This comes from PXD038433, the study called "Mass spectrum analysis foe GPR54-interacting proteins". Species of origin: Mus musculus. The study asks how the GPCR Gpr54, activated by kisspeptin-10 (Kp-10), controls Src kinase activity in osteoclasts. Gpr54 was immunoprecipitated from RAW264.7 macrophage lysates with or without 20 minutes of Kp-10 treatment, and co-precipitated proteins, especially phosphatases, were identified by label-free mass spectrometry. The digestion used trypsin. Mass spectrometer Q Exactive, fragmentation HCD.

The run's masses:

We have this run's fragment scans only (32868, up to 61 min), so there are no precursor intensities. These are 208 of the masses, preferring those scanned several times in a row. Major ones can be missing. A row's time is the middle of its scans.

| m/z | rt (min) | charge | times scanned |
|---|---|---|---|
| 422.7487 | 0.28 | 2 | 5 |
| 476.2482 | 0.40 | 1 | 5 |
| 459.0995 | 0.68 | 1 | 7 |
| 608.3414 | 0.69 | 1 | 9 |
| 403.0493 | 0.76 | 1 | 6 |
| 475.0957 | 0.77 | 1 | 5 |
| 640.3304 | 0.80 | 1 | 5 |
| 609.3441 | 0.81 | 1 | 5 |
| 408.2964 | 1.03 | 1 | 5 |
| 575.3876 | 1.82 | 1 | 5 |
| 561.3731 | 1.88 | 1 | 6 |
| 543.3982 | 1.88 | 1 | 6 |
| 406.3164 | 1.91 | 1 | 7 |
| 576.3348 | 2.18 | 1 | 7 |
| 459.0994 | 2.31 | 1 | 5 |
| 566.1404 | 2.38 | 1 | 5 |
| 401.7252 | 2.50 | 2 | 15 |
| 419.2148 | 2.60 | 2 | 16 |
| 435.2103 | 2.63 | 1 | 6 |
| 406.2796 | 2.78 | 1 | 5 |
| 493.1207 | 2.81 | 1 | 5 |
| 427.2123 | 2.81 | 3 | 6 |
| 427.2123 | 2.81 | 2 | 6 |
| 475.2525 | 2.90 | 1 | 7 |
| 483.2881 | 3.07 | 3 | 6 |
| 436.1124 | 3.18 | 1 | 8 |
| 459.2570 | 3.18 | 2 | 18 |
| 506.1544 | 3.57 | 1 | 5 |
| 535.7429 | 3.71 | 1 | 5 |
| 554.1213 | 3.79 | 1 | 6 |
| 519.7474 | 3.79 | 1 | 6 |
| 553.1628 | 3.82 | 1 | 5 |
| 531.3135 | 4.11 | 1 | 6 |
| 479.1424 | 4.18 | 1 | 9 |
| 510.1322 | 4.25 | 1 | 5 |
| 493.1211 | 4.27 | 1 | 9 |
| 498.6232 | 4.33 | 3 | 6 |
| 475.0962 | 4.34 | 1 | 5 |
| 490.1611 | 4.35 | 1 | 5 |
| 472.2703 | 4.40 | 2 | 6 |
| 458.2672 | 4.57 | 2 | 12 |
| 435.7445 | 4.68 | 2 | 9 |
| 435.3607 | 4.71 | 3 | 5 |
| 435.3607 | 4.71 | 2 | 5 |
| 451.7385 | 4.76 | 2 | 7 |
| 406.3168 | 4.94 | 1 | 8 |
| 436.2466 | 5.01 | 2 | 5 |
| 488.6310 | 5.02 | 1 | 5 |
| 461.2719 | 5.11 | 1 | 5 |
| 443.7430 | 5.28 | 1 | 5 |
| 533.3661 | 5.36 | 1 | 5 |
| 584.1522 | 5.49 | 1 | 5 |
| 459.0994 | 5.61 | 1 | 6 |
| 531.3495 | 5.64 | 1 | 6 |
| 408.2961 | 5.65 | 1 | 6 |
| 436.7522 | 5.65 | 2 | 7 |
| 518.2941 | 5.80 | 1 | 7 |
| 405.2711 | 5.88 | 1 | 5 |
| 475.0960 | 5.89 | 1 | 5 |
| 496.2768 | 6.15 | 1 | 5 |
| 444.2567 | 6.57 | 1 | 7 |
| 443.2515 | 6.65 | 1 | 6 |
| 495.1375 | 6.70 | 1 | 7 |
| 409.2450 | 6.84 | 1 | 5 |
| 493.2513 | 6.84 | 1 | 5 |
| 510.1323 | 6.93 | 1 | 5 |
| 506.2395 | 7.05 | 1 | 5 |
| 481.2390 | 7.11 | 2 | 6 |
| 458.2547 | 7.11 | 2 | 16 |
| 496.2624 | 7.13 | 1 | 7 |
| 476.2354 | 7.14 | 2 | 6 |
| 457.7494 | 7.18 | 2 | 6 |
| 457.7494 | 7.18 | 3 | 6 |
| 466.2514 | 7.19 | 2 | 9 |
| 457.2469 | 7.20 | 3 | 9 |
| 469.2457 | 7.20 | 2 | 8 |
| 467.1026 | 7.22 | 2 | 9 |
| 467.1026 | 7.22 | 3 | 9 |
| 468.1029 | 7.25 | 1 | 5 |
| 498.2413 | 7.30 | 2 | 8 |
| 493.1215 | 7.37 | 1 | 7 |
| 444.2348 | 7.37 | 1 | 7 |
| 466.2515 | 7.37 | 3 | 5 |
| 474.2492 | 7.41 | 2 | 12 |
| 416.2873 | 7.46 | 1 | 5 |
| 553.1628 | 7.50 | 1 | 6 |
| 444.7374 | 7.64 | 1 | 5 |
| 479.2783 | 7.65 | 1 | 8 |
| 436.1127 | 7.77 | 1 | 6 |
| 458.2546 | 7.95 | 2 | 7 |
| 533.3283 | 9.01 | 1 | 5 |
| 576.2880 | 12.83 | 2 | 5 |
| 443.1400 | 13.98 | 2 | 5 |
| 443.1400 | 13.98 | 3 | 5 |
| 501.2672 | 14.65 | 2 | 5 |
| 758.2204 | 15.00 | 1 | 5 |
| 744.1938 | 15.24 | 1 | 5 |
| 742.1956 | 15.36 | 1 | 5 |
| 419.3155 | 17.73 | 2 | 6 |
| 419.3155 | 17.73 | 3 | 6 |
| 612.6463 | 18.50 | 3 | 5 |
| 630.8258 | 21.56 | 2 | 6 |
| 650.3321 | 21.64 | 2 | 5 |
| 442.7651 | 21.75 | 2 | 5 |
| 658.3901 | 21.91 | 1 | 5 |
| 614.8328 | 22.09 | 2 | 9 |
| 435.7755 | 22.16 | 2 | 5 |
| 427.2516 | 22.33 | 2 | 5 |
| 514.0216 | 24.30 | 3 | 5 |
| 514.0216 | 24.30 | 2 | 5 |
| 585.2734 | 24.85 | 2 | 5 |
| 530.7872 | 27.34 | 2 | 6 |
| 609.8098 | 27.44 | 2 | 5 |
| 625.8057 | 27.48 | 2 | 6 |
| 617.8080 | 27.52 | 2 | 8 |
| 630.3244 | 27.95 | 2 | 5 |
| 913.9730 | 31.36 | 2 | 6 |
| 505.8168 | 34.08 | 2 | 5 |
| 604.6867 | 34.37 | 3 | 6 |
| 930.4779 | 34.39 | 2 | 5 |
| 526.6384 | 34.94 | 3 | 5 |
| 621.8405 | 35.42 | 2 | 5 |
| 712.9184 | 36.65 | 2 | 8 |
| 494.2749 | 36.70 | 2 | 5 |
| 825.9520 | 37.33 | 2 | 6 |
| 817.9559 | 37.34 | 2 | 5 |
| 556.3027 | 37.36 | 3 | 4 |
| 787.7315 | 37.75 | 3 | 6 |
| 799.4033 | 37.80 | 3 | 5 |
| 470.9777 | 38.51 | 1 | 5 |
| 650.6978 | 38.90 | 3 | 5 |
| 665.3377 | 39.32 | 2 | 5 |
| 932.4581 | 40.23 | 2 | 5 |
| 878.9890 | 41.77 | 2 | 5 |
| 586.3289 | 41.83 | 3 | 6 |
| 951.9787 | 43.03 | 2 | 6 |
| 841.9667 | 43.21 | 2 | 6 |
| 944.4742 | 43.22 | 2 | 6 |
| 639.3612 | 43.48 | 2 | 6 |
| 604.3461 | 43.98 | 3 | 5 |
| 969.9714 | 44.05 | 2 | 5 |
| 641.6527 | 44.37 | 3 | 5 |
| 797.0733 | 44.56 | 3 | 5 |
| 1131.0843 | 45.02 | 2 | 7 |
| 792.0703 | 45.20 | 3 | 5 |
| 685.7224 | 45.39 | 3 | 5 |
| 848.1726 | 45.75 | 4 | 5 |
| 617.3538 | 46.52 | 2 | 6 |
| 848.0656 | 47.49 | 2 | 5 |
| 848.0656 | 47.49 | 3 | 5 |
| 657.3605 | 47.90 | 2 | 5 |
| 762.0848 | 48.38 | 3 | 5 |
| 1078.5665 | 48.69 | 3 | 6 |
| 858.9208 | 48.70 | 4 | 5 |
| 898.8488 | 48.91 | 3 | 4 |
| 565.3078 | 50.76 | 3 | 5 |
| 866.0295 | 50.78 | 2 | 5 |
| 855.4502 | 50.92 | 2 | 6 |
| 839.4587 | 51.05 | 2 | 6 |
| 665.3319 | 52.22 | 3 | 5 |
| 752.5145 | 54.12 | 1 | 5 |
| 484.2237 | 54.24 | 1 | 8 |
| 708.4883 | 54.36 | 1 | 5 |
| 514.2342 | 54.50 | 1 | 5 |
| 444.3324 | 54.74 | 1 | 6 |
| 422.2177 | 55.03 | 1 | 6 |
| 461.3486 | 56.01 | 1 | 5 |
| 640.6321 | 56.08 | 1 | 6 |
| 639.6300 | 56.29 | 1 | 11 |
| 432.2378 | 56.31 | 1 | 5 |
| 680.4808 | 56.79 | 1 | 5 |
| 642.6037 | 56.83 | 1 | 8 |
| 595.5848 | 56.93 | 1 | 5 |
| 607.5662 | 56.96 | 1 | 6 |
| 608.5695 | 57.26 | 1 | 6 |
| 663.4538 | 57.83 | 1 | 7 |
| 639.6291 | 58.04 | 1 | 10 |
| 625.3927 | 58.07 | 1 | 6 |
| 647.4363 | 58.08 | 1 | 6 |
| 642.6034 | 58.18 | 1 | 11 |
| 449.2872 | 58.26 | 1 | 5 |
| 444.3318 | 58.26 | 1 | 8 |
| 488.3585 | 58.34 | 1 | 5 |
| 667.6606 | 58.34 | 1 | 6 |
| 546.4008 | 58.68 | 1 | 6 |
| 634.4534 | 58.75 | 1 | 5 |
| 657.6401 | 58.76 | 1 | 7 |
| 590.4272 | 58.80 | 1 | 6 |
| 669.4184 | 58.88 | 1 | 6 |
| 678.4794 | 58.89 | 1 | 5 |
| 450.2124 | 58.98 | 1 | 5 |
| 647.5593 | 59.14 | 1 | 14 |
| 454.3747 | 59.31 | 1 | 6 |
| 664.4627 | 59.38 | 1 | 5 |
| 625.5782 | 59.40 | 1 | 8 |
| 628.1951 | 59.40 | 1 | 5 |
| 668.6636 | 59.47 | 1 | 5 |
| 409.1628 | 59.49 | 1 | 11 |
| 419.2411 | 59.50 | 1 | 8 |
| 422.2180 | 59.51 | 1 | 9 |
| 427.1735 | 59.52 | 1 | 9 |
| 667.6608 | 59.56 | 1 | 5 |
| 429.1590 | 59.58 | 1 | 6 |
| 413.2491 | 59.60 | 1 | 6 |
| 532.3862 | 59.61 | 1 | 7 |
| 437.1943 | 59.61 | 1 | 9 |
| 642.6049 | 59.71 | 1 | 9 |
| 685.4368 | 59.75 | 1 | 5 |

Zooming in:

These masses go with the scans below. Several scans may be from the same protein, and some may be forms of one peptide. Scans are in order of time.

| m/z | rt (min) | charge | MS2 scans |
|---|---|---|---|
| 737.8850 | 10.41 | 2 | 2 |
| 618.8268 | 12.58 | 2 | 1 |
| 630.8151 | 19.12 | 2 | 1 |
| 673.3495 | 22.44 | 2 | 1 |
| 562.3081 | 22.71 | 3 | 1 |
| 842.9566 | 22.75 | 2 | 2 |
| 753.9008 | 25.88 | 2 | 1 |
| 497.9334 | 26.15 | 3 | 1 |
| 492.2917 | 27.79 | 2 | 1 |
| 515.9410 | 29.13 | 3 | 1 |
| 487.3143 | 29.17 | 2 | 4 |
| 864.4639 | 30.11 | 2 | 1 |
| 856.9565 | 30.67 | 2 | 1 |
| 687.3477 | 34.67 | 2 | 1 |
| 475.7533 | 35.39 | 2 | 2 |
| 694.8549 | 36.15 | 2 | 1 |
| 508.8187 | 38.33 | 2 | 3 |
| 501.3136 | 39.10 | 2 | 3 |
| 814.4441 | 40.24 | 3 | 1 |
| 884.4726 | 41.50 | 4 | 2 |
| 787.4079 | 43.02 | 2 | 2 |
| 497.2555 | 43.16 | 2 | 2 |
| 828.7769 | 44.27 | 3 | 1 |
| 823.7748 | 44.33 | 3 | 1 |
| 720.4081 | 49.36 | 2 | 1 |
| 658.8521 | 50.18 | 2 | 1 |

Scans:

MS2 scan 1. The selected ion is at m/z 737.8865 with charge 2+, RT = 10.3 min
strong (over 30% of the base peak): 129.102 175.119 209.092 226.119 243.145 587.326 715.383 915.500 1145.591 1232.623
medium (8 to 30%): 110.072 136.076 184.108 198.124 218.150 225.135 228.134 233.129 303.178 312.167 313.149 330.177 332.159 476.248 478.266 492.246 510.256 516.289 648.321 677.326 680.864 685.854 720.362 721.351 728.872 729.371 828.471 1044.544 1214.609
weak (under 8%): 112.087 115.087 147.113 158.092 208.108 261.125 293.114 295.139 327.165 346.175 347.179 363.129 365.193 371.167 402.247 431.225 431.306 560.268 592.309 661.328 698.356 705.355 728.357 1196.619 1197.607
Annotated peaks:
m/z 175.119: y1 +R
m/z 303.178: y2 +Q
m/z 402.247: y3 +V
m/z 516.289: y4 +N
m/z 587.326: y5 +A
m/z 715.383: y6 +Q
m/z 828.471: y7 +L
m/z 915.500: y8 +S
m/z 1044.544: y9 +E
m/z 1145.591: y10 +T
m/z 1232.623: y11 +S
m/z 680.864: y12^2 +K
m/z 243.145: b2 +NK
m/z 330.177: b3 +S
m/z 431.225: b4 +T
m/z 560.268: b5 +E
m/z 158.092: y1-NH3
m/z 698.356: y6-NH3
m/z 1214.609: y11-H2O
m/z 225.135: b2-H2O
m/z 226.119: b2-NH3
m/z 312.167: b3-H2O
m/z 313.149: b3-NH3
m/z 728.872: precursor-H2O^2
m/z 729.371: precursor-NH3^2
m/z 228.134: int VQ
m/z 112.087: imm(R-NH3)
Leading candidate: NKSTESLQANVQR - 99%
Protein: Large ribosomal subunit protein eL13 (Rpl13, P47963)

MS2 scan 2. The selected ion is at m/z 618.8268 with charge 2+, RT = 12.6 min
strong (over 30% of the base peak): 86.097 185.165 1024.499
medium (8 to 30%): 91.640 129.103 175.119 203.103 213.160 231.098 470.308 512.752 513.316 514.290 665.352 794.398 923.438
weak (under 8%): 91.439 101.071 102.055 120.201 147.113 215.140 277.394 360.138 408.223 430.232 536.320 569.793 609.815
Annotated peaks:
m/z 147.113: y1 +K
m/z 408.223: y3 +NF
m/z 536.320: y4 +K
m/z 665.352: y5 +E
m/z 794.398: y6 +E
m/z 923.438: y7 +E
m/z 1024.499: y8 +T
m/z 512.752: y8^2
m/z 213.160: b2 +VI
m/z 129.103: y1-H2O
m/z 185.165: a2
m/z 609.815: precursor-H2O^2
m/z 203.103: int TE-CO
m/z 215.140: int IT
m/z 231.098: int TE
m/z 360.138: int TEE
m/z 86.097: imm(L/I)
m/z 102.055: imm(E)
Leading candidate: VITEEEKNFK - 99%
Protein: Large ribosomal subunit protein eL13 (Rpl13, P47963)

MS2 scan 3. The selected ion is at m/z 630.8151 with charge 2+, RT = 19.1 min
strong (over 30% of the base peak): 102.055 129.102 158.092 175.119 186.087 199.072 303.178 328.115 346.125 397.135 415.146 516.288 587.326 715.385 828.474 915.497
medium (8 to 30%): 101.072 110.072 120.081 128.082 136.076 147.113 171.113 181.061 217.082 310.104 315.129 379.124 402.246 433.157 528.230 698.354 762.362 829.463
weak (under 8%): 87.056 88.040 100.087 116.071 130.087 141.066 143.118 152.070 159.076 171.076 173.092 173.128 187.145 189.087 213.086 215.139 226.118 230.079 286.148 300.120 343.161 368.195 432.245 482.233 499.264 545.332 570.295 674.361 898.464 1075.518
Relative to scan 1, this peptide measures about 214.14 Da lighter. Shared peaks include that scan's y1, y2, y3, y4, y5, y6, y7 and y8. Shifted by that mass: that scan's b4 to 217.082 (b2 here), b5 to 346.125 (b3 here).
Annotated peaks:
m/z 175.119: y1 +R
m/z 303.178: y2 +Q
m/z 402.246: y3 +V
m/z 516.288: y4 +N
m/z 587.326: y5 +A
m/z 715.385: y6 +Q
m/z 828.474: y7 +L
m/z 915.497: y8 +S
m/z 217.082: b2 +[+27.9949]-ST
m/z 346.125: b3 +E
m/z 433.157: b4 +S
m/z 158.092: y1-NH3
m/z 286.148: y2-NH3
m/z 499.264: y4-NH3
m/z 570.295: y5-NH3
m/z 698.354: y6-NH3
m/z 199.072: b2-H2O
m/z 328.115: b3-H2O
m/z 415.146: b4-H2O
m/z 528.230: b5-H2O
m/z 88.040: a1
m/z 189.087: a2
m/z 186.087: int AN
m/z 87.056: imm(N)
m/z 101.072: imm(Q)
m/z 102.055: imm(E)
Leading candidate: [+27.9949]-STESLQANVQR - 90%
Protein: Large ribosomal subunit protein eL13 (Rpl13, P47963)

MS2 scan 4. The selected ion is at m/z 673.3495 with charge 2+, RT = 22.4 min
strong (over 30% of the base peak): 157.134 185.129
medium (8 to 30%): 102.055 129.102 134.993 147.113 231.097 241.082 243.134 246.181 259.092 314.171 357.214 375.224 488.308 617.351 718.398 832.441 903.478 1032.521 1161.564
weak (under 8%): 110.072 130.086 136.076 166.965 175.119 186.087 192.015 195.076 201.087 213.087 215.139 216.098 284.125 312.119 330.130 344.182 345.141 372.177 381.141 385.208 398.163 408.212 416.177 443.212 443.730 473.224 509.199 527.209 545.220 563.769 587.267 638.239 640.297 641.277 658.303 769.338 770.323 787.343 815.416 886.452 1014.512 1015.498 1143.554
Annotated peaks:
m/z 147.113: y1 +K
m/z 246.181: y2 +V
m/z 375.224: y3 +E
m/z 488.308: y4 +L
m/z 617.351: y5 +E
m/z 718.398: y6 +T
m/z 832.441: y7 +N
m/z 903.478: y8 +A
m/z 1032.521: y9 +E
m/z 1161.564: y10 +E
m/z 185.129: b2 +AL
m/z 314.171: b3 +E
m/z 443.212: b4 +E
m/z 129.102: y1-H2O
m/z 130.086: y1-NH3
m/z 357.214: y3-H2O
m/z 815.416: y7-NH3
m/z 408.212: y7-NH3^2
m/z 886.452: y8-NH3
m/z 443.730: y8-NH3^2
m/z 1014.512: y9-H2O
m/z 1015.498: y9-NH3
m/z 1143.554: y10-H2O
m/z 157.134: a2
m/z 186.087: int AN
m/z 201.087: int EA
m/z 213.087: int TE-H2O
m/z 215.139: int LE-CO
m/z 216.098: int NT
m/z 231.097: int TE
m/z 241.082: int EE-H2O
m/z 243.134: int LE
m/z 259.092: int EE
m/z 312.119: int EEA-H2O
m/z 330.130: int EEA
m/z 344.182: int TEL
m/z 345.141: int NTE
m/z 372.177: int LEE
m/z 416.177: int EANT
m/z 473.224: int TELE
m/z 102.055: imm(E)
Leading candidate: ALEEANTELEVK - 99%
Protein: Keratin, type I cytoskeletal 14 (Krt14, Q61781) (or a close relative), a common contaminant

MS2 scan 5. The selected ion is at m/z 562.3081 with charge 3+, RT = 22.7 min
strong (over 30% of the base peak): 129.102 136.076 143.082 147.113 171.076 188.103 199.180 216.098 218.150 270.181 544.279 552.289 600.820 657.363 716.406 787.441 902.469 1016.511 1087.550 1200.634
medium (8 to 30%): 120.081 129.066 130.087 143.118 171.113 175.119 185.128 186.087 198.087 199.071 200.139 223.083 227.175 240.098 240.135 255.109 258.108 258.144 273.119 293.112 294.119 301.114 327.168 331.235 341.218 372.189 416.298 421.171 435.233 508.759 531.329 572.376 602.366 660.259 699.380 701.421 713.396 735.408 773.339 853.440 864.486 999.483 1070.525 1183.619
Annotated peaks:
m/z 147.113: y1 +K
m/z 416.298: y3 +RL
m/z 531.329: y4 +D
m/z 602.366: y5 +A
m/z 716.406: y6 +N
m/z 787.441: y7 +A
m/z 902.469: y8 +D
m/z 1016.511: y9 +N
m/z 508.759: y9^2
m/z 1087.550: y10 +A
m/z 544.279: y10^2
m/z 1200.634: y11 +L
m/z 600.820: y11^2
m/z 657.363: y12^2 +I
m/z 735.408: y14^2 +GV
m/z 216.098: b2 +NT
m/z 273.119: b3 +G
m/z 372.189: b4 +V
m/z 129.102: y1-H2O
m/z 130.087: y1-NH3
m/z 200.139: y3-NH3^2
m/z 699.380: y6-NH3
m/z 999.483: y9-NH3
m/z 1070.525: y10-NH3
m/z 198.087: b2-H2O
m/z 199.071: b2-NH3
m/z 255.109: b3-H2O
m/z 188.103: a2
m/z 185.128: int LA
m/z 186.087: int AN
m/z 199.180: int IL-CO
m/z 227.175: int IL
m/z 240.135: int TGV-H2O
m/z 258.144: int TGV
m/z 270.181: int GVI
m/z 301.114: int AND
Leading candidate: NTGVILANDANADRLK - 99%
Protein: 28S rRNA (cytosine-C(5))-methyltransferase (Nop2, Q922K7)

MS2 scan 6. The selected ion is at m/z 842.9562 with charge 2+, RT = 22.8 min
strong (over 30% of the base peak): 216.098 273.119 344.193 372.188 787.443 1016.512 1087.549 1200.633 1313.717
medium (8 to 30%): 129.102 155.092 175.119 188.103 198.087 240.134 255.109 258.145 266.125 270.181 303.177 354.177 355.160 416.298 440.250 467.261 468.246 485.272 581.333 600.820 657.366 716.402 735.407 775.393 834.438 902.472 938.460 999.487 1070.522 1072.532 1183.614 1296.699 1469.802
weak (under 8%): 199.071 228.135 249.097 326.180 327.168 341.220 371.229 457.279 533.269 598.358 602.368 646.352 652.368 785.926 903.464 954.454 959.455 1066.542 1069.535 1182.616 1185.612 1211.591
The same neutral mass as scan 5, at another charge and at about the same time. The peaks in common include scan 5's y7, y8, y9, y10, y11, y11^2, y12^2 and y14^2.
Annotated peaks:
m/z 416.298: y3 +RLK
m/z 602.368: y5 +AD
m/z 716.402: y6 +N
m/z 787.443: y7 +A
m/z 902.472: y8 +D
m/z 1016.512: y9 +N
m/z 1087.549: y10 +A
m/z 1200.633: y11 +L
m/z 600.820: y11^2
m/z 1313.717: y12 +I
m/z 657.366: y12^2
m/z 1469.802: y14 +GV
m/z 735.407: y14^2
m/z 785.926: y15^2 +T
m/z 216.098: b2 +NT
m/z 273.119: b3 +G
m/z 372.188: b4 +V
m/z 485.272: b5 +I
m/z 598.358: b6 +L
m/z 129.102: y1-H2O
m/z 999.487: y9-NH3
m/z 1069.535: y10-H2O
m/z 1070.522: y10-NH3
m/z 1182.616: y11-H2O
m/z 1183.614: y11-NH3
m/z 1296.699: y12-NH3
m/z 198.087: b2-H2O
m/z 199.071: b2-NH3
m/z 255.109: b3-H2O
m/z 354.177: b4-H2O
m/z 355.160: b4-NH3
m/z 467.261: b5-H2O
m/z 468.246: b5-NH3
m/z 581.333: b6-NH3
m/z 652.368: b7-NH3
m/z 188.103: a2
m/z 344.193: a4
m/z 457.279: a5
m/z 834.438: precursor-NH3^2
m/z 240.134: int TGV-H2O
m/z 258.145: int TGV
m/z 270.181: int GVI
m/z 371.229: int TGVI
Leading candidate: NTGVILANDANADRLK - 99%
Protein: 28S rRNA (cytosine-C(5))-methyltransferase (Nop2, Q922K7)

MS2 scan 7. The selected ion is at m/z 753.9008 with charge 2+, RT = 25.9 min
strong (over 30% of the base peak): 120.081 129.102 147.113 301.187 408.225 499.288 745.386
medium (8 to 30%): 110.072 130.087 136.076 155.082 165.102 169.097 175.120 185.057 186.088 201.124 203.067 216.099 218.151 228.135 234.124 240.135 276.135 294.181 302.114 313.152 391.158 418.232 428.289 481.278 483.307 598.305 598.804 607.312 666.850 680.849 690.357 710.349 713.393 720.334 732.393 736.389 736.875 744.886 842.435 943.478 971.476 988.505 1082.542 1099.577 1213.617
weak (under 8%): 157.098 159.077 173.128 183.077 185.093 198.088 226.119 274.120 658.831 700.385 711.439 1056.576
Annotated peaks:
m/z 147.113: y1 +K
m/z 294.181: y2 +F
m/z 408.225: y3 +N
m/z 483.307: b4
m/z 713.393: b6 +TE
m/z 842.435: b7 +E
m/z 971.476: b8 +E
m/z 1099.577: b9 +K
m/z 1213.617: b10 +N
m/z 607.312: b10^2
m/z 680.849: b11^2 +F
m/z 129.102: y1-H2O
m/z 130.087: y1-NH3
m/z 1082.542: b9-NH3
m/z 598.305: b10-H2O^2
m/z 598.804: b10-NH3^2
m/z 943.478: a8
m/z 744.886: precursor-H2O^2
m/z 745.386: precursor-NH3^2
m/z 120.081: imm(F)
Leading candidate: [+43.0058]-ARVITEEEKNFK - 35%
Protein: Large ribosomal subunit protein eL13 (Rpl13, P47963), if the peptide is right

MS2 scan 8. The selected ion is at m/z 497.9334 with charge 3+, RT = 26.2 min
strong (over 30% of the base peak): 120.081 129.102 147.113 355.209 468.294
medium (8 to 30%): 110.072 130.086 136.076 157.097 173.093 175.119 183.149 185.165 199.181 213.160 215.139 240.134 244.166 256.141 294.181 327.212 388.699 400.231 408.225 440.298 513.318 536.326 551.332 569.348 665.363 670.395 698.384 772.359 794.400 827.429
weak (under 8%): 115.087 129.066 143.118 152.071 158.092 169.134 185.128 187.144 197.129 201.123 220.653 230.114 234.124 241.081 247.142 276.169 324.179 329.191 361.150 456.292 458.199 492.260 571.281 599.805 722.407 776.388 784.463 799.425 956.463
Against scan 2, this peptide measures about 255.14 Da heavier. Shared peaks include scan 2's y1, y3, y4, y5 and y6. Shifted by that mass: scan 2's b2 to 468.294 (b4 here).
Annotated peaks:
m/z 147.113: y1 +K
m/z 294.181: y2 +F
m/z 408.225: y3 +N
m/z 536.326: y4 +K
m/z 665.363: y5 +E
m/z 794.400: y6 +E
m/z 256.141: b2 +[+27.9949]-AR
m/z 355.209: b3 +V
m/z 468.294: b4 +I
m/z 569.348: b5 +T
m/z 698.384: b6 +E
m/z 827.429: b7 +E
m/z 956.463: b8 +E
m/z 599.805: b10^2 +KN
m/z 129.102: y1-H2O
m/z 130.086: y1-NH3
m/z 324.179: y5-H2O^2
m/z 776.388: y6-H2O
m/z 388.699: y6-H2O^2
m/z 551.332: b5-H2O
m/z 276.169: b5-H2O^2
m/z 327.212: a3
m/z 440.298: a4
m/z 492.260: precursor-NH3^3
m/z 185.165: int VI-CO
m/z 187.144: int IT-CO
m/z 197.129: int IT-H2O
m/z 213.160: int VI
m/z 215.139: int IT
m/z 120.081: imm(F)
Leading candidate: [+27.9949]-ARVITEEEKNFK - 85%
Protein: Large ribosomal subunit protein eL13 (Rpl13, P47963)

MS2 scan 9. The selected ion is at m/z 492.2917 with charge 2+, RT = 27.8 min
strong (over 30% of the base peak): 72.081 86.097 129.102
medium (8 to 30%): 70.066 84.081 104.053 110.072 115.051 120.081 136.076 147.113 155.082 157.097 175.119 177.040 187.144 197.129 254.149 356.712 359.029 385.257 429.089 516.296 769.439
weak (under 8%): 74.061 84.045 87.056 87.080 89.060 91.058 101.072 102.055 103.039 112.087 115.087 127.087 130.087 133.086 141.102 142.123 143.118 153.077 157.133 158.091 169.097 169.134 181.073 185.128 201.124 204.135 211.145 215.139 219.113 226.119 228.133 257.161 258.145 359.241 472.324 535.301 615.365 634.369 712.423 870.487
Annotated peaks:
m/z 175.119: y1 +R
m/z 385.257: y3 +PI
m/z 516.296: y4 +M
m/z 615.365: y5 +V
m/z 712.423: y6 +P
m/z 356.712: y6^2
m/z 769.439: y7 +G
m/z 870.487: y8 +T
m/z 215.139: b2 +LT
m/z 158.091: y1-NH3
m/z 197.129: b2-H2O
m/z 254.149: b3-H2O
m/z 187.144: a2
m/z 127.087: int GP-CO
m/z 155.082: int GP
m/z 211.145: int PI
m/z 70.066: imm(P)
m/z 72.081: imm(V)
m/z 74.061: imm(T)
m/z 86.097: imm(L/I)
m/z 104.053: imm(M)
m/z 112.087: imm(R-NH3)
Leading candidate: LTGPVMPIR - 99%
Protein: Large ribosomal subunit protein eL13 (Rpl13, P47963)

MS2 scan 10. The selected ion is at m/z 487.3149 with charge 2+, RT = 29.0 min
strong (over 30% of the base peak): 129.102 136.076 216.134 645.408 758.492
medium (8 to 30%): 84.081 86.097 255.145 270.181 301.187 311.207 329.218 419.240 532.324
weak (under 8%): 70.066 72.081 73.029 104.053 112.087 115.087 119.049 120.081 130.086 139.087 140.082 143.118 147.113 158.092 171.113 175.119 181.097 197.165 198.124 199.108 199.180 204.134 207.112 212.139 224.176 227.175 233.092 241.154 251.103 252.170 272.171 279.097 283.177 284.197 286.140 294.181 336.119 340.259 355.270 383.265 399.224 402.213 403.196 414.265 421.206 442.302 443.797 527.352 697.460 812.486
Annotated peaks:
m/z 175.119: y1 +R
m/z 272.171: y2 +P
m/z 419.240: y3 +F
m/z 532.324: y4 +L
m/z 645.408: y5 +I
m/z 758.492: y6 +L
m/z 443.797: y7^2 +K
m/z 216.134: b2 +SK
m/z 329.218: b3 +L
m/z 442.302: b4 +I
m/z 158.092: y1-NH3
m/z 255.145: y2-NH3
m/z 402.213: y3-NH3
m/z 198.124: b2-H2O
m/z 199.108: b2-NH3
m/z 311.207: b3-H2O
m/z 199.180: int LI-CO
m/z 227.175: int LI
m/z 340.259: int LIL
m/z 355.270: int KLI
m/z 70.066: imm(P)
m/z 84.081: imm(K-NH3)
m/z 86.097: imm(L/I)
m/z 112.087: imm(R-NH3)
m/z 120.081: imm(F)
Leading candidate: SKLILFPR - 99%
Protein: Large ribosomal subunit protein eL13 (Rpl13, P47963)
Looks chimeric with: YDGIILPGK (2+), giving y1 147.113, y2 204.134, b2 279.097, y3 301.187, b3 336.119, y5 527.352, y7 697.460, y8 812.486

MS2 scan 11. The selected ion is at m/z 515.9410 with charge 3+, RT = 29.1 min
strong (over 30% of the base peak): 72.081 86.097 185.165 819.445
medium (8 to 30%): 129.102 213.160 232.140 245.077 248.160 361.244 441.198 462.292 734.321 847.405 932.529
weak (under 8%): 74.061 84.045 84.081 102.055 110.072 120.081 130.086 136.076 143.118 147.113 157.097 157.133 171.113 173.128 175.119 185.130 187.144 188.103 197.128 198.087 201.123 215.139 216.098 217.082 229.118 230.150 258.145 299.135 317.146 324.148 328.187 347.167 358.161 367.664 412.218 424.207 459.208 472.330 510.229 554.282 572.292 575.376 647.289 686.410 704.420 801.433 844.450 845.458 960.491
Annotated peaks:
m/z 175.119: y1 +R
m/z 232.140: y2 +G
m/z 347.167: y3 +D
m/z 510.229: y4 +Y
m/z 647.289: y5 +H
m/z 324.148: y5^2
m/z 734.321: y6 +S
m/z 367.664: y6^2
m/z 847.405: y7 +I
m/z 424.207: y7^2
m/z 960.491: y8 +I
m/z 171.113: b2 +LG
m/z 143.118: a2
m/z 129.102: int GV-CO
m/z 157.097: int GV
m/z 173.128: int VT-CO
m/z 187.144: int TI-CO
m/z 188.103: int TN-CO
m/z 197.128: int TI-H2O
m/z 198.087: int TN-H2O
m/z 201.123: int VT
m/z 215.139: int TI
m/z 216.098: int TN
m/z 258.145: int GVT
m/z 299.135: int TNT-H2O
m/z 317.146: int TNT
m/z 72.081: imm(V)
m/z 74.061: imm(T)
m/z 86.097: imm(L/I)
m/z 110.072: imm(H)
m/z 136.076: imm(Y)
Leading candidate: LGVTNTIISHYDGR - 99%
Protein: 28S rRNA (cytosine-C(5))-methyltransferase (Nop2, Q922K7)
Looks chimeric with: VLDELTLTK (2+), giving y1 147.113, b2 213.160, y2 248.160, b3 328.187, y3 361.244, y4 462.292, y5 575.376, y6 704.420, y7 819.445, y8 932.529

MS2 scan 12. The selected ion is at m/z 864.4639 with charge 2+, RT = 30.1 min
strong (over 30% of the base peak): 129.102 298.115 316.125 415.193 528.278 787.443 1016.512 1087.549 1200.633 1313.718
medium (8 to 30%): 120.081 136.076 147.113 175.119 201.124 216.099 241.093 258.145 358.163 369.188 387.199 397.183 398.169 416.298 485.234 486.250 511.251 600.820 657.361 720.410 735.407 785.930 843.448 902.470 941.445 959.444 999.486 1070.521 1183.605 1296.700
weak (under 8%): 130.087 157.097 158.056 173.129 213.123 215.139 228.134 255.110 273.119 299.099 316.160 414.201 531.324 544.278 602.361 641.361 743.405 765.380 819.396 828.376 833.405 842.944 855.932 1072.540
Compared with scan 5, the neutral mass is about 43.01 Da heavier. Shared peaks include scan 5's y8, y9, y10, y10^2, y11, y11^2, y12^2 and y14^2. Moved by the same mass: scan 5's b3 to 316.125, b4 to 415.193.
Annotated peaks:
m/z 147.113: y1 +K
m/z 416.298: y3 +RL
m/z 531.324: y4 +D
m/z 602.361: y5 +A
m/z 787.443: y7 +AN
m/z 902.470: y8 +D
m/z 1016.512: y9 +N
m/z 1087.549: y10 +A
m/z 544.278: y10^2
m/z 1200.633: y11 +L
m/z 600.820: y11^2
m/z 1313.718: y12 +I
m/z 657.361: y12^2
m/z 735.407: y14^2 +GV
m/z 785.930: y15^2 +T
m/z 158.056: b1 +[+43.0058]-N
m/z 316.125: b3 +TG
m/z 415.193: b4 +V
m/z 528.278: b5 +I
m/z 641.361: b6 +L
m/z 129.102: y1-H2O
m/z 130.087: y1-NH3
m/z 999.486: y9-NH3
m/z 1070.521: y10-NH3
m/z 1183.605: y11-NH3
m/z 1296.700: y12-NH3
m/z 241.093: b2-H2O
m/z 298.115: b3-H2O
m/z 299.099: b3-NH3
m/z 397.183: b4-H2O
m/z 398.169: b4-NH3
m/z 511.251: b5-NH3
m/z 387.199: a4
m/z 157.097: int GV
m/z 258.145: int TGV
m/z 414.201: int LAND
Leading candidate: [+43.0058]-NTGVILANDANADRLK - 80%
Protein: 28S rRNA (cytosine-C(5))-methyltransferase (Nop2, Q922K7), if the peptide is right

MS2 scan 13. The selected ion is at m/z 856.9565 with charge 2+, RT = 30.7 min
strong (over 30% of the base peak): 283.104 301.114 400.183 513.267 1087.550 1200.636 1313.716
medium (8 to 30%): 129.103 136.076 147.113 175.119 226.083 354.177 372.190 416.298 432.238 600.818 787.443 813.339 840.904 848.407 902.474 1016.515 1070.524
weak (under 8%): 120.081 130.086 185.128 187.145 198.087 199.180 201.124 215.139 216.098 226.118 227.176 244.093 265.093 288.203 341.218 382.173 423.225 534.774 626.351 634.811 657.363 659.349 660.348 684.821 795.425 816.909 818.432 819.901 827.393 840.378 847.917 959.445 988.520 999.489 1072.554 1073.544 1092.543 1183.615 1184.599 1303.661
Against scan 5, this peptide measures about 28.00 Da heavier. Recurring here: scan 5's y3, y7, y8, y9, y10, y11, y11^2 and y12^2. Shifted by that mass: that scan's b2 to 244.093, b3 to 301.114, b4 to 400.183.
Annotated peaks:
m/z 147.113: y1 +K
m/z 416.298: y3 +RL
m/z 787.443: y7
m/z 902.474: y8 +D
m/z 1016.515: y9 +N
m/z 1087.550: y10 +A
m/z 1200.636: y11 +L
m/z 600.818: y11^2
m/z 1313.716: y12 +I
m/z 657.363: y12^2
m/z 244.093: b2 +[+27.9949]-NT
m/z 301.114: b3 +G
m/z 400.183: b4 +V
m/z 513.267: b5 +I
m/z 626.351: b6 +L
m/z 129.103: y1-H2O
m/z 130.086: y1-NH3
m/z 999.489: y9-NH3
m/z 1070.524: y10-NH3
m/z 1183.615: y11-NH3
m/z 226.083: b2-H2O
m/z 283.104: b3-H2O
m/z 382.173: b4-H2O
m/z 216.098: a2
m/z 372.190: a4
m/z 185.128: int LA
m/z 199.180: int IL-CO
m/z 227.176: int IL
Leading candidate: [+27.9949]-NTGVILANDANADRLK - 90%
Protein: 28S rRNA (cytosine-C(5))-methyltransferase (Nop2, Q922K7)

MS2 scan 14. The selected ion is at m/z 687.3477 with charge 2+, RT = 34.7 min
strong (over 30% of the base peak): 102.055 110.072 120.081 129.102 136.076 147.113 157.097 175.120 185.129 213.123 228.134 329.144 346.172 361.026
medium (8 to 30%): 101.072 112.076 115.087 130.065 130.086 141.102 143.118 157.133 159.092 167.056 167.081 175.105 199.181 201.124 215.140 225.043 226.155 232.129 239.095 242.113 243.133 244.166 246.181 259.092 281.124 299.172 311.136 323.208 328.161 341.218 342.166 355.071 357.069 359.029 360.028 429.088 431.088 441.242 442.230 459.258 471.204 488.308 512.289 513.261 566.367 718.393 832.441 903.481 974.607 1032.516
Compared with scan 4, the neutral mass is about 28.00 Da heavier. The peaks in common include that scan's y1, y2, y4, y6, y7, y8 and y9. Moved by the same mass: scan 4's b2 to 213.123, b3 to 342.166, b4 to 471.204.
Annotated peaks:
m/z 147.113: y1 +K
m/z 246.181: y2 +V
m/z 488.308: y4 +LE
m/z 718.393: y6 +TE
m/z 832.441: y7 +N
m/z 903.481: y8 +A
m/z 1032.516: y9 +E
m/z 213.123: b2 +[+27.9949]-AL
m/z 342.166: b3 +E
m/z 471.204: b4 +E
m/z 129.102: y1-H2O
m/z 130.086: y1-NH3
m/z 185.129: a2
m/z 102.055: imm(E)
Leading candidate: [+27.9949]-ALEEANTELEVK - 85%
Protein: Keratin, type I cytoskeletal 14 (Krt14, Q61781) (or a close relative), a common contaminant

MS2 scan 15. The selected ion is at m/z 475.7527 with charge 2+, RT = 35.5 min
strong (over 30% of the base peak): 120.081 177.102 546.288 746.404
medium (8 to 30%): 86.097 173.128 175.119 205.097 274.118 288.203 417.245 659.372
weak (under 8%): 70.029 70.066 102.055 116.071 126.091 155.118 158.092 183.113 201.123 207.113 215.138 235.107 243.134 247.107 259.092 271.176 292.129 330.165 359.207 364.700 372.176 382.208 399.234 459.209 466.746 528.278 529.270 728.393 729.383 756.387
Annotated peaks:
m/z 175.119: y1 +R
m/z 288.203: y2 +L
m/z 417.245: y3 +E
m/z 546.288: y4 +E
m/z 659.372: y5 +L
m/z 746.404: y6 +S
m/z 205.097: b2 +GF
m/z 292.129: b3 +S
m/z 158.092: y1-NH3
m/z 271.176: y2-NH3
m/z 399.234: y3-H2O
m/z 528.278: y4-H2O
m/z 728.393: y6-H2O
m/z 729.383: y6-NH3
m/z 364.700: y6-H2O^2
m/z 274.118: b3-H2O
m/z 177.102: a2
m/z 466.746: precursor-H2O^2
m/z 173.128: int SL-CO
m/z 183.113: int SL-H2O
m/z 201.123: int SL
m/z 207.113: int FS-CO
m/z 215.138: int LE-CO
m/z 235.107: int FS
m/z 243.134: int LE
m/z 259.092: int EE
m/z 330.165: int SLE
m/z 372.176: int LEE
m/z 459.209: int SLEE
m/z 86.097: imm(L/I)
m/z 102.055: imm(E)
m/z 120.081: imm(F)
Leading candidate: GFSLEELR - 99%
Protein: Large ribosomal subunit protein eL13 (Rpl13, P47963)

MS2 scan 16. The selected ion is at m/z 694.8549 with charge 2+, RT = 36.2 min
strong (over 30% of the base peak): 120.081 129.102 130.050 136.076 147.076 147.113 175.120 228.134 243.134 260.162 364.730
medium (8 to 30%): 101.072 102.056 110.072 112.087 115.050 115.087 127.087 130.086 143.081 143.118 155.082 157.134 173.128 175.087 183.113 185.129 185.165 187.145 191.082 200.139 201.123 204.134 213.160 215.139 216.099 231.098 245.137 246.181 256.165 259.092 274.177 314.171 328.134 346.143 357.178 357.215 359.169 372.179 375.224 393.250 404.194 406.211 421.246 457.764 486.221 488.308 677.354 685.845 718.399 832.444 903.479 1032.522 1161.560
Against scan 4, the neutral mass is about 43.01 Da heavier. The peaks in common include that scan's y2, y3, y4, y6, y7, y8, y9 and y10. Shifted by that mass: that scan's b2 to 228.134, b3 to 357.178, b4 to 486.221.
Annotated peaks:
m/z 147.113: y1 +K
m/z 246.181: y2 +V
m/z 375.224: y3 +E
m/z 488.308: y4 +L
m/z 718.399: y6 +TE
m/z 832.444: y7 +N
m/z 903.479: y8 +A
m/z 1032.522: y9 +E
m/z 1161.560: y10 +E
m/z 115.050: b1 +[+43.0058]-A
m/z 228.134: b2 +L
m/z 357.178: b3 +E
m/z 486.221: b4 +E
m/z 129.102: y1-H2O
m/z 130.086: y1-NH3
m/z 357.215: y3-H2O
m/z 200.139: a2
m/z 685.845: precursor-H2O^2
m/z 372.179: int LEE
m/z 102.056: imm(E)
Leading candidate: [+43.0058]-ALEEANTELEVK - 85%
Protein: Keratin, type I cytoskeletal 14 (Krt14, Q61781) (or a close relative), a common contaminant

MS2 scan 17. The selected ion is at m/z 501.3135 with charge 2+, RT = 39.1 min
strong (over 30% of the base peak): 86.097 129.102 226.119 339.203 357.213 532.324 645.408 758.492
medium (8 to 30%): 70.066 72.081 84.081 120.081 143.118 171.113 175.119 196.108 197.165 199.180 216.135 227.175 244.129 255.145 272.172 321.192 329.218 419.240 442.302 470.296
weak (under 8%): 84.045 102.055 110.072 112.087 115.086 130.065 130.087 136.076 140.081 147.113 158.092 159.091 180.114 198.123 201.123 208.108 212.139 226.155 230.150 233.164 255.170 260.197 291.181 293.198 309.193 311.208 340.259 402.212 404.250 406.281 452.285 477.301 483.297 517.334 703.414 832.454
Relative to scan 10, the neutral mass is about 28.00 Da heavier. The peaks in common include that scan's y1, y2, y3, y4, y5 and y6. Shifted by that mass: scan 10's b2 to 244.129, b3 to 357.213, b4 to 470.296.
Annotated peaks:
m/z 175.119: y1 +R
m/z 272.172: y2 +P
m/z 419.240: y3 +F
m/z 532.324: y4 +L
m/z 645.408: y5 +I
m/z 758.492: y6 +L
m/z 244.129: b2 +[+27.9949]-SK
m/z 357.213: b3 +L
m/z 470.296: b4 +I
m/z 158.092: y1-NH3
m/z 255.145: y2-NH3
m/z 402.212: y3-NH3
m/z 226.119: b2-H2O
m/z 339.203: b3-H2O
m/z 452.285: b4-H2O
m/z 216.135: a2
m/z 329.218: a3
m/z 442.302: a4
m/z 199.180: int LI-CO
m/z 227.175: int LI
m/z 340.259: int LIL
m/z 70.066: imm(P)
m/z 84.081: imm(K-NH3)
m/z 86.097: imm(L/I)
m/z 112.087: imm(R-NH3)
m/z 120.081: imm(F)
Leading candidate: [+27.9949]-SKLILFPR - 85%
Protein: Large ribosomal subunit protein eL13 (Rpl13, P47963)

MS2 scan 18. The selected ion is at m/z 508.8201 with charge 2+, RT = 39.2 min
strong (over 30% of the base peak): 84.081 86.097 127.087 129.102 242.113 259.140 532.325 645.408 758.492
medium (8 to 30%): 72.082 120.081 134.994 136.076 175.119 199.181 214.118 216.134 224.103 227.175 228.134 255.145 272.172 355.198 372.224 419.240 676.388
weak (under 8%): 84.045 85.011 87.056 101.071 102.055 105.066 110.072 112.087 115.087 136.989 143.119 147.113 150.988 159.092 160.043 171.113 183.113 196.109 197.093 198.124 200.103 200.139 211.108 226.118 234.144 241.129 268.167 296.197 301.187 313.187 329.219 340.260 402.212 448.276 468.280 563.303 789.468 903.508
Compared with scan 10, the neutral mass is about 43.01 Da heavier. Shared peaks include scan 10's y1, y2, y3, y4, y5 and y6. Shifted by that mass: scan 10's b2 to 259.140, b3 to 372.224.
Annotated peaks:
m/z 175.119: y1 +R
m/z 272.172: y2 +P
m/z 419.240: y3 +F
m/z 532.325: y4 +L
m/z 645.408: y5 +I
m/z 758.492: y6 +L
m/z 259.140: b2 +[+43.0058]-SK
m/z 372.224: b3 +L
m/z 255.145: y2-NH3
m/z 402.212: y3-NH3
m/z 241.129: b2-H2O
m/z 242.113: b2-NH3
m/z 355.198: b3-NH3
m/z 468.280: b4-NH3
m/z 199.181: int LI-CO
m/z 227.175: int LI
m/z 340.260: int LIL
m/z 84.081: imm(K-NH3)
m/z 86.097: imm(L/I)
m/z 112.087: imm(R-NH3)
m/z 120.081: imm(F)
Leading candidate: [+43.0058]-SKLILFPR - 55%; or SK[+43.0058]LILFPR - 35%
Protein: Large ribosomal subunit protein eL13 (Rpl13, P47963)

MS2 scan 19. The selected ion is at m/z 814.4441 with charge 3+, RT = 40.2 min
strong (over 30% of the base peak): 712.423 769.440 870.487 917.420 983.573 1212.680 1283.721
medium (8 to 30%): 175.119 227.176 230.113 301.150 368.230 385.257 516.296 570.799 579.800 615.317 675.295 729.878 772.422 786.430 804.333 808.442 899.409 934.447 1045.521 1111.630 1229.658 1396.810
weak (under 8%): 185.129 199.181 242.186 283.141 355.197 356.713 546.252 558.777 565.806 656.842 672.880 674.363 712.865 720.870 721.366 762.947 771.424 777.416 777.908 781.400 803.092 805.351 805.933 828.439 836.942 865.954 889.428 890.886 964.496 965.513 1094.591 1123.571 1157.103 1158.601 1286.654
Against scan 9, this peptide measures about 1457.74 Da heavier. Shared peaks include scan 9's y1, y3, y4, y6, y6^2, y7 and y8.
Annotated peaks:
m/z 175.119: y1 +R
m/z 385.257: y3 +PI
m/z 516.296: y4 +M
m/z 712.423: y6 +PV
m/z 356.713: y6^2
m/z 769.440: y7 +G
m/z 870.487: y8 +T
m/z 983.573: y9 +L
m/z 1111.630: y10 +Q
m/z 1212.680: y11 +T
m/z 1283.721: y12 +A
m/z 1396.810: y13 +L
m/z 762.947: y14^2 +K
m/z 1157.103: y22^2
m/z 301.150: b3 +KGD
m/z 546.252: b6 +SSA
m/z 675.295: b7 +E
m/z 804.333: b8 +E
m/z 917.420: b9 +L
m/z 1045.521: b10 +K
m/z 1158.601: b11 +L
m/z 579.800: b11^2
m/z 615.317: b12^2 +A
m/z 729.878: b14^2 +TQ
m/z 836.942: b16^2 +LT
m/z 368.230: y3-NH3
m/z 1094.591: y10-NH3
m/z 283.141: b3-H2O
m/z 899.409: b9-H2O
m/z 570.799: b11-H2O^2
m/z 656.842: b13-H2O^2
m/z 720.870: b14-H2O^2
m/z 721.366: b14-NH3^2
m/z 777.416: b15-H2O^2
m/z 777.908: b15-NH3^2
m/z 828.439: b16-NH3^2
m/z 889.428: a9
m/z 808.442: precursor-H2O^3
m/z 185.129: int LA
m/z 230.113: int TQ
m/z 242.186: int LK
m/z 355.197: int TGPV
Leading candidate: KGDSSAEELKLATQLTGPVMPIR - 99%
Protein: Large ribosomal subunit protein eL13 (Rpl13, P47963)

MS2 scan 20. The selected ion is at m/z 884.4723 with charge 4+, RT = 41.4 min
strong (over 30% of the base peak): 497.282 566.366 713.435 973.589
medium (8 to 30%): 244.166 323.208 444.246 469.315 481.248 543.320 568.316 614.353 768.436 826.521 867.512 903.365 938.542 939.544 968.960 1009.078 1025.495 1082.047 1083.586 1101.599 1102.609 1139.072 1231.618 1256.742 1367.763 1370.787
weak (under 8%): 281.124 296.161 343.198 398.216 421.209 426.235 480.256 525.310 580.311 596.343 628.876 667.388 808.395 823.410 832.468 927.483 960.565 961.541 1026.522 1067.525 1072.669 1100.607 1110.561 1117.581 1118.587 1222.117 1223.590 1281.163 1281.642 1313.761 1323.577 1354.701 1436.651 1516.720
Annotated peaks:
m/z 244.166: y2 +PK
m/z 469.315: y4 +PK
m/z 566.366: y5 +P
m/z 713.435: y6 +F
m/z 826.521: y7 +I
m/z 973.589: y8 +F
m/z 1256.742: y11 +PSV
m/z 628.876: y11^2
m/z 1313.761: y12 +G
m/z 1370.787: y13 +G
m/z 1009.078: y19^2
m/z 343.198: b3 +VDK
m/z 444.246: b4 +T
m/z 543.320: b5 +V
m/z 614.353: b6 +A
m/z 808.395: b16^2
m/z 1026.522: b20^2
m/z 1281.642: b26^2
m/z 426.235: b4-H2O
m/z 525.310: b5-H2O
m/z 596.343: b6-H2O
m/z 323.208: int PPK
m/z 421.209: int PPPE
Leading candidate: VDKTVAPSTCSKPTCPPPELLGGPSVFIFPPKPK - 99%

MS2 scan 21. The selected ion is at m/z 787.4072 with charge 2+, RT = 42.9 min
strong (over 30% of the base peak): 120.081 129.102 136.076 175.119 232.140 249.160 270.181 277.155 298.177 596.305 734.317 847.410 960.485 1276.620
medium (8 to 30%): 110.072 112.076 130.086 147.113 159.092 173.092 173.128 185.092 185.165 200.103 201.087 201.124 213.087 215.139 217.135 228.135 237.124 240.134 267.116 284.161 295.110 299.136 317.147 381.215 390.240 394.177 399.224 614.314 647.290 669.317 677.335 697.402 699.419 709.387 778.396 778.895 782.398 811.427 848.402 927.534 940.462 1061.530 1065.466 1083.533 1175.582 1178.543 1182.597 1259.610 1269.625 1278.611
Relative to scan 11, this peptide measures about 28.00 Da heavier. The peaks in common include that scan's y1, y2, y5, y6, y7 and y8.
Annotated peaks:
m/z 175.119: y1 +R
m/z 232.140: y2 +G
m/z 647.290: y5 +HYD
m/z 734.317: y6 +S
m/z 847.410: y7 +I
m/z 960.485: y8 +I
m/z 1061.530: y9 +T
m/z 1175.582: y10 +N
m/z 1276.620: y11 +T
m/z 298.177: b3 +[+27.9949]-LGV
m/z 399.224: b4 +T
m/z 614.314: b6 +NT
m/z 1259.610: y11-NH3
m/z 381.215: b4-H2O
m/z 596.305: b6-H2O
m/z 709.387: b7-H2O
m/z 270.181: a3
m/z 778.396: precursor-H2O^2
m/z 778.895: precursor-NH3^2
m/z 173.128: int VT-CO
m/z 201.124: int VT
m/z 215.139: int TI
m/z 299.136: int TNT-H2O
m/z 317.147: int TNT
m/z 110.072: imm(H)
m/z 136.076: imm(Y)
Leading candidate: [+27.9949]-LGVTNTIISHYDGR - 90%
Protein: 28S rRNA (cytosine-C(5))-methyltransferase (Nop2, Q922K7)

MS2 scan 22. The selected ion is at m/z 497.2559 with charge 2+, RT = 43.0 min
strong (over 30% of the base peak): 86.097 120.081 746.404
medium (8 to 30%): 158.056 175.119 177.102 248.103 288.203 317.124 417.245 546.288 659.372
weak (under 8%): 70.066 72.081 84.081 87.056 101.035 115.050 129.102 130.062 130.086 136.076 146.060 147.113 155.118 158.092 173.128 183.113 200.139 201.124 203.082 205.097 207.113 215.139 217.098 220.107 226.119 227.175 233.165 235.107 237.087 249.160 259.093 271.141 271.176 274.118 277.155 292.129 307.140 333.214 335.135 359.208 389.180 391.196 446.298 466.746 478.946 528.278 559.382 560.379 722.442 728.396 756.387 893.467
Compared with scan 15, this peptide measures about 43.01 Da heavier. The peaks in common include scan 15's y1, y2, y3, y4, y5 and y6. Moved by the same mass: that scan's b2 to 248.103, b3 to 335.135.
Annotated peaks:
m/z 175.119: y1 +R
m/z 288.203: y2 +L
m/z 417.245: y3 +E
m/z 546.288: y4 +E
m/z 659.372: y5 +L
m/z 746.404: y6 +S
m/z 893.467: y7 +F
m/z 101.035: b1 +[+43.0058]-G
m/z 248.103: b2 +F
m/z 335.135: b3 +S
m/z 158.092: y1-NH3
m/z 271.176: y2-NH3
m/z 528.278: y4-H2O
m/z 728.396: y6-H2O
m/z 317.124: b3-H2O
m/z 220.107: a2
m/z 307.140: a3
m/z 173.128: int SL-CO
m/z 183.113: int SL-H2O
m/z 201.124: int SL
m/z 207.113: int FS-CO
m/z 217.098: int FS-H2O
m/z 235.107: int FS
m/z 259.093: int EE
m/z 86.097: imm(L/I)
m/z 120.081: imm(F)
Leading candidate: [+43.0058]-GFSLEELR - 80%
Protein: Large ribosomal subunit protein eL13 (Rpl13, P47963), if the peptide is right

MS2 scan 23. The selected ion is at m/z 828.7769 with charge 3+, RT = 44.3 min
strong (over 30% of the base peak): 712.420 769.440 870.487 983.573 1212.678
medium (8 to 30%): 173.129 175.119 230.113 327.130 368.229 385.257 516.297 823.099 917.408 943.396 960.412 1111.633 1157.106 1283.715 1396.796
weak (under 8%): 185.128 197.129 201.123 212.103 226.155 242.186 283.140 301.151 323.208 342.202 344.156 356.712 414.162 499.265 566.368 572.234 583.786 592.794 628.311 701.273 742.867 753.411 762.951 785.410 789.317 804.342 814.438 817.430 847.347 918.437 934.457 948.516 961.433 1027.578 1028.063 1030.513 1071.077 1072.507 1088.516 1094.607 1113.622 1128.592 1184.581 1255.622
Against scan 19, this peptide measures about 43.00 Da heavier. Shared peaks include scan 19's y8, y9, y10, y11, y12, y13, y14^2 and y22^2. Shifted by that mass: that scan's b3 to 344.156, b8 to 847.347, b10 to 1088.516.
Annotated peaks:
m/z 175.119: y1 +R
m/z 385.257: y3 +PI
m/z 516.297: y4 +M
m/z 712.420: y6 +PV
m/z 356.712: y6^2
m/z 769.440: y7 +G
m/z 870.487: y8 +T
m/z 983.573: y9 +L
m/z 1111.633: y10 +Q
m/z 1212.678: y11 +T
m/z 1283.715: y12 +A
m/z 1396.796: y13 +L
m/z 762.951: y14^2 +K
m/z 1027.578: y19^2
m/z 1071.077: y20^2 +S
m/z 1128.592: y21^2 +D
m/z 1157.106: y22^2 +G
m/z 344.156: b3 +[+43.0058]-KGD
m/z 847.347: b8
m/z 1088.516: b10 +LK
m/z 368.229: y3-NH3
m/z 499.265: y4-NH3
m/z 1094.607: y10-NH3
m/z 212.103: b2-NH3
m/z 327.130: b3-NH3
m/z 414.162: b4-NH3
m/z 572.234: b6-NH3
m/z 701.273: b7-NH3
m/z 943.396: b9-NH3
m/z 1184.581: b11-NH3
m/z 592.794: b11-NH3^2
m/z 1255.622: b12-NH3
m/z 628.311: b12-NH3^2
m/z 742.867: b14-NH3^2
m/z 823.099: precursor-NH3^3
m/z 185.128: int LA
m/z 197.129: int PV
m/z 230.113: int TQ
m/z 242.186: int LK
m/z 283.140: int ATQ-H2O
m/z 301.151: int ATQ
Leading candidate: [+43.0058]-KGDSSAEELKLATQLTGPVMPIR - 90%
Protein: Large ribosomal subunit protein eL13 (Rpl13, P47963)

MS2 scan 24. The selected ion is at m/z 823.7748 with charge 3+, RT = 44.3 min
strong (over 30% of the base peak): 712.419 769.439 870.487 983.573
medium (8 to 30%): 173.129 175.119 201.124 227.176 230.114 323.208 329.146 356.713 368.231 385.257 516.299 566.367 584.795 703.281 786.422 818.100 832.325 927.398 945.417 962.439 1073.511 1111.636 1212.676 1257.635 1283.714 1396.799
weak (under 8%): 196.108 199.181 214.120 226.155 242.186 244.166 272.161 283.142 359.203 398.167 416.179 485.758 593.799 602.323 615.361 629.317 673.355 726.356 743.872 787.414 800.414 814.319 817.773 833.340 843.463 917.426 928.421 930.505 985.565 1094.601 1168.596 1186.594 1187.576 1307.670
Relative to scan 19, this peptide measures about 27.99 Da heavier. The peaks in common include scan 19's y6^2, y7, y8, y9, y10, y11, y12 and y13. Shifted by that mass: that scan's b3 to 329.146, b7 to 703.281, b8 to 832.325, b9 to 945.417, b10 to 1073.511.
Annotated peaks:
m/z 175.119: y1 +R
m/z 385.257: y3 +PI
m/z 516.299: y4 +M
m/z 615.361: y5 +V
m/z 712.419: y6 +P
m/z 356.713: y6^2
m/z 769.439: y7 +G
m/z 870.487: y8 +T
m/z 983.573: y9 +L
m/z 1111.636: y10 +Q
m/z 1212.676: y11 +T
m/z 1283.714: y12 +A
m/z 1396.799: y13 +L
m/z 214.120: b2 +[+27.9949]-KG
m/z 329.146: b3 +D
m/z 416.179: b4 +S
m/z 703.281: b7 +SAE
m/z 832.325: b8 +E
m/z 945.417: b9 +L
m/z 1073.511: b10 +K
m/z 1186.594: b11 +L
m/z 593.799: b11^2
m/z 1257.635: b12 +A
m/z 629.317: b12^2
m/z 743.872: b14^2 +TQ
m/z 800.414: b15^2 +L
m/z 368.231: y3-NH3
m/z 1094.601: y10-NH3
m/z 196.108: b2-H2O
m/z 398.167: b4-H2O
m/z 814.319: b8-H2O
m/z 927.398: b9-H2O
m/z 1168.596: b11-H2O
m/z 584.795: b11-H2O^2
m/z 917.426: a9
m/z 817.773: precursor-H2O^3
m/z 818.100: precursor-NH3^3
m/z 230.114: int TQ
m/z 242.186: int LK
m/z 272.161: int LTG
Leading candidate: [+27.9949]-KGDSSAEELKLATQLTGPVMPIR - 90%
Protein: Large ribosomal subunit protein eL13 (Rpl13, P47963)

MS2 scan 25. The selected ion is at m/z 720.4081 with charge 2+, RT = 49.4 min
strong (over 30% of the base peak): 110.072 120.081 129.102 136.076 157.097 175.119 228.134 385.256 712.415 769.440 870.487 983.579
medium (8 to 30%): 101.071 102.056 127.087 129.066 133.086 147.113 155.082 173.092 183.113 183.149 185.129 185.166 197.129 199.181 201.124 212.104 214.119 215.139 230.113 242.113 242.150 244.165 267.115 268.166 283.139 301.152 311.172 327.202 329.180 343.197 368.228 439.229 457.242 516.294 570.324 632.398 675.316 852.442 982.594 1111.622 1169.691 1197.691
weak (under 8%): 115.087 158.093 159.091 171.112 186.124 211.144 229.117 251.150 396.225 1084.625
Against scan 23, this peptide measures about 1044.51 Da lighter. The peaks in common include scan 23's y1, y3, y4, y6, y7, y8, y9 and y10.
Annotated peaks:
m/z 175.119: y1 +R
m/z 385.256: y3 +PI
m/z 516.294: y4 +M
m/z 712.415: y6 +PV
m/z 769.440: y7 +G
m/z 870.487: y8 +T
m/z 983.579: y9 +L
m/z 1111.622: y10 +Q
m/z 157.097: b1 +[+43.0058]-L
m/z 228.134: b2 +A
m/z 329.180: b3 +T
m/z 457.242: b4 +Q
m/z 570.324: b5 +L
m/z 158.093: y1-NH3
m/z 368.228: y3-NH3
m/z 311.172: b3-H2O
m/z 439.229: b4-H2O
m/z 129.102: a1
m/z 127.087: int GP-CO
m/z 155.082: int GP
m/z 173.092: int AT
m/z 183.149: int PI-CO
m/z 197.129: int PV
m/z 211.144: int PI
m/z 212.104: int TQ-H2O
m/z 215.139: int LT
m/z 230.113: int TQ
m/z 242.150: int QL
m/z 283.139: int ATQ-H2O
m/z 301.152: int ATQ
m/z 343.197: int TQL
m/z 101.071: imm(Q)
Leading candidate: [+43.0058]-LATQLTGPVMPIR - 90%
Protein: Large ribosomal subunit protein eL13 (Rpl13, P47963)

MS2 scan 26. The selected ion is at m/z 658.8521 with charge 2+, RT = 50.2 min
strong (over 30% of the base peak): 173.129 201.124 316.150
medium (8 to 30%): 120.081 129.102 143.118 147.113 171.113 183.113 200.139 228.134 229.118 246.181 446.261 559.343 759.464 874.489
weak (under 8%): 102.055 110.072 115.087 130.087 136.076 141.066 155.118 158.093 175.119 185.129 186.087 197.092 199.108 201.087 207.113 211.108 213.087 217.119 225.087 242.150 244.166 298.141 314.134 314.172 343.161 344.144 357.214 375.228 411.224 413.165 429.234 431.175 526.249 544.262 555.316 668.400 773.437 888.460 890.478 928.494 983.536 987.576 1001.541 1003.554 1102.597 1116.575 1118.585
Annotated peaks:
m/z 147.113: y1 +K
m/z 246.181: y2 +V
m/z 375.228: y3 +E
m/z 773.437: y7
m/z 888.460: y8 +D
m/z 1116.575: y10 +DL
m/z 201.124: b2 +SL
m/z 316.150: b3 +D
m/z 429.234: b4 +L
m/z 544.262: b5 +D
m/z 129.102: y1-H2O
m/z 130.087: y1-NH3
m/z 357.214: y3-H2O
m/z 983.536: y9-H2O
m/z 183.113: b2-H2O
m/z 298.141: b3-H2O
m/z 411.224: b4-H2O
m/z 526.249: b5-H2O
m/z 173.129: a2
m/z 143.118: int GI-CO
m/z 171.113: int GI
m/z 229.118: int LD
m/z 344.144: int DLD
m/z 102.055: imm(E)
Leading candidate: SLDLDGIIS[+27.9949]EVK - 85%
Protein: Keratin, type II cytoskeletal 1 (Krt1, P04104) (or a close relative), a common contaminant

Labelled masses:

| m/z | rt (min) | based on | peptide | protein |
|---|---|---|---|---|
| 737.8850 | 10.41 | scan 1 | NKSTESLQANVQR | Rpl13 |
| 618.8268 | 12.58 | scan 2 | VITEEEKNFK | Rpl13 |
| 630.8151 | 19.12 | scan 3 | [+27.9949]-STESLQANVQR | Rpl13 |
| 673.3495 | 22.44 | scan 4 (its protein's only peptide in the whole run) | ALEEANTELEVK | Krt14 (or a close relative), a contaminant (rests on one peptide) |
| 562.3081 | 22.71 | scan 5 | NTGVILANDANADRLK | Nop2 |
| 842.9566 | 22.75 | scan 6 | NTGVILANDANADRLK | Nop2 |
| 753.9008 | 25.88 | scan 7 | [+43.0058]-ARVITEEEKNFK (only a guess) | Rpl13, if the peptide is right |
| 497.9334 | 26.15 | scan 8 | [+27.9949]-ARVITEEEKNFK | Rpl13 |
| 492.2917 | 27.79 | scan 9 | LTGPVMPIR | Rpl13 |
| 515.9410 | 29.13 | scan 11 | LGVTNTIISHYDGR | Nop2 |
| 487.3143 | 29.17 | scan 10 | SKLILFPR | Rpl13 |
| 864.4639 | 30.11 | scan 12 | [+43.0058]-NTGVILANDANADRLK (uncertain) | Nop2, if the peptide is right |
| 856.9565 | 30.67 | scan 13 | [+27.9949]-NTGVILANDANADRLK | Nop2 |
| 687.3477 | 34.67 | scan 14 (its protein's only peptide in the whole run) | [+27.9949]-ALEEANTELEVK | Krt14 (or a close relative), a contaminant (rests on one peptide) |
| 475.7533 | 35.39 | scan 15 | GFSLEELR | Rpl13 |
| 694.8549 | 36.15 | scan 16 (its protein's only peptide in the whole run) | [+43.0058]-ALEEANTELEVK | Krt14 (or a close relative), a contaminant (rests on one peptide) |
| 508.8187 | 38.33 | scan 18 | [+43.0058]-SKLILFPR (site uncertain) | Rpl13 |
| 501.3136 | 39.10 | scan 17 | [+27.9949]-SKLILFPR | Rpl13 |
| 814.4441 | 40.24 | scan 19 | KGDSSAEELKLATQLTGPVMPIR | Rpl13 |
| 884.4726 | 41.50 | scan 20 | VDKTVAPSTCSKPTCPPPELLGGPSVFIFPPKPK | - |
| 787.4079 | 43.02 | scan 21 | [+27.9949]-LGVTNTIISHYDGR | Nop2 |
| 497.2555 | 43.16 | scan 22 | [+43.0058]-GFSLEELR (uncertain) | Rpl13, if the peptide is right |
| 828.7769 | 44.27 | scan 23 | [+43.0058]-KGDSSAEELKLATQLTGPVMPIR | Rpl13 |
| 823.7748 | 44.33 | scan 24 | [+27.9949]-KGDSSAEELKLATQLTGPVMPIR | Rpl13 |
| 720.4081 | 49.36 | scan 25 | [+43.0058]-LATQLTGPVMPIR | Rpl13 |
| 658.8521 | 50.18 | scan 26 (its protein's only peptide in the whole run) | SLDLDGIIS[+27.9949]EVK | Krt1 (or a close relative), a contaminant (rests on one peptide) |

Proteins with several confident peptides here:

- Scans 1, 2, 3, 8, 9, 10, 15, 17, 18, 19, 23, 24 and 25: 9 peptides of Large ribosomal subunit protein eL13 (Rpl13, P47963). These scans cover residues 75-82, 104-116, 122-129, 136-158 and 166-177 of its 211 residues. Scans 7 and 22 may belong here too.
- Scans 5, 6, 11, 13 and 21: 2 peptides of 28S rRNA (cytosine-C(5))-methyltransferase (Nop2, Q922K7). These scans cover residues 393-408 and 417-430 of its 793 residues. Scan 12 may belong here too.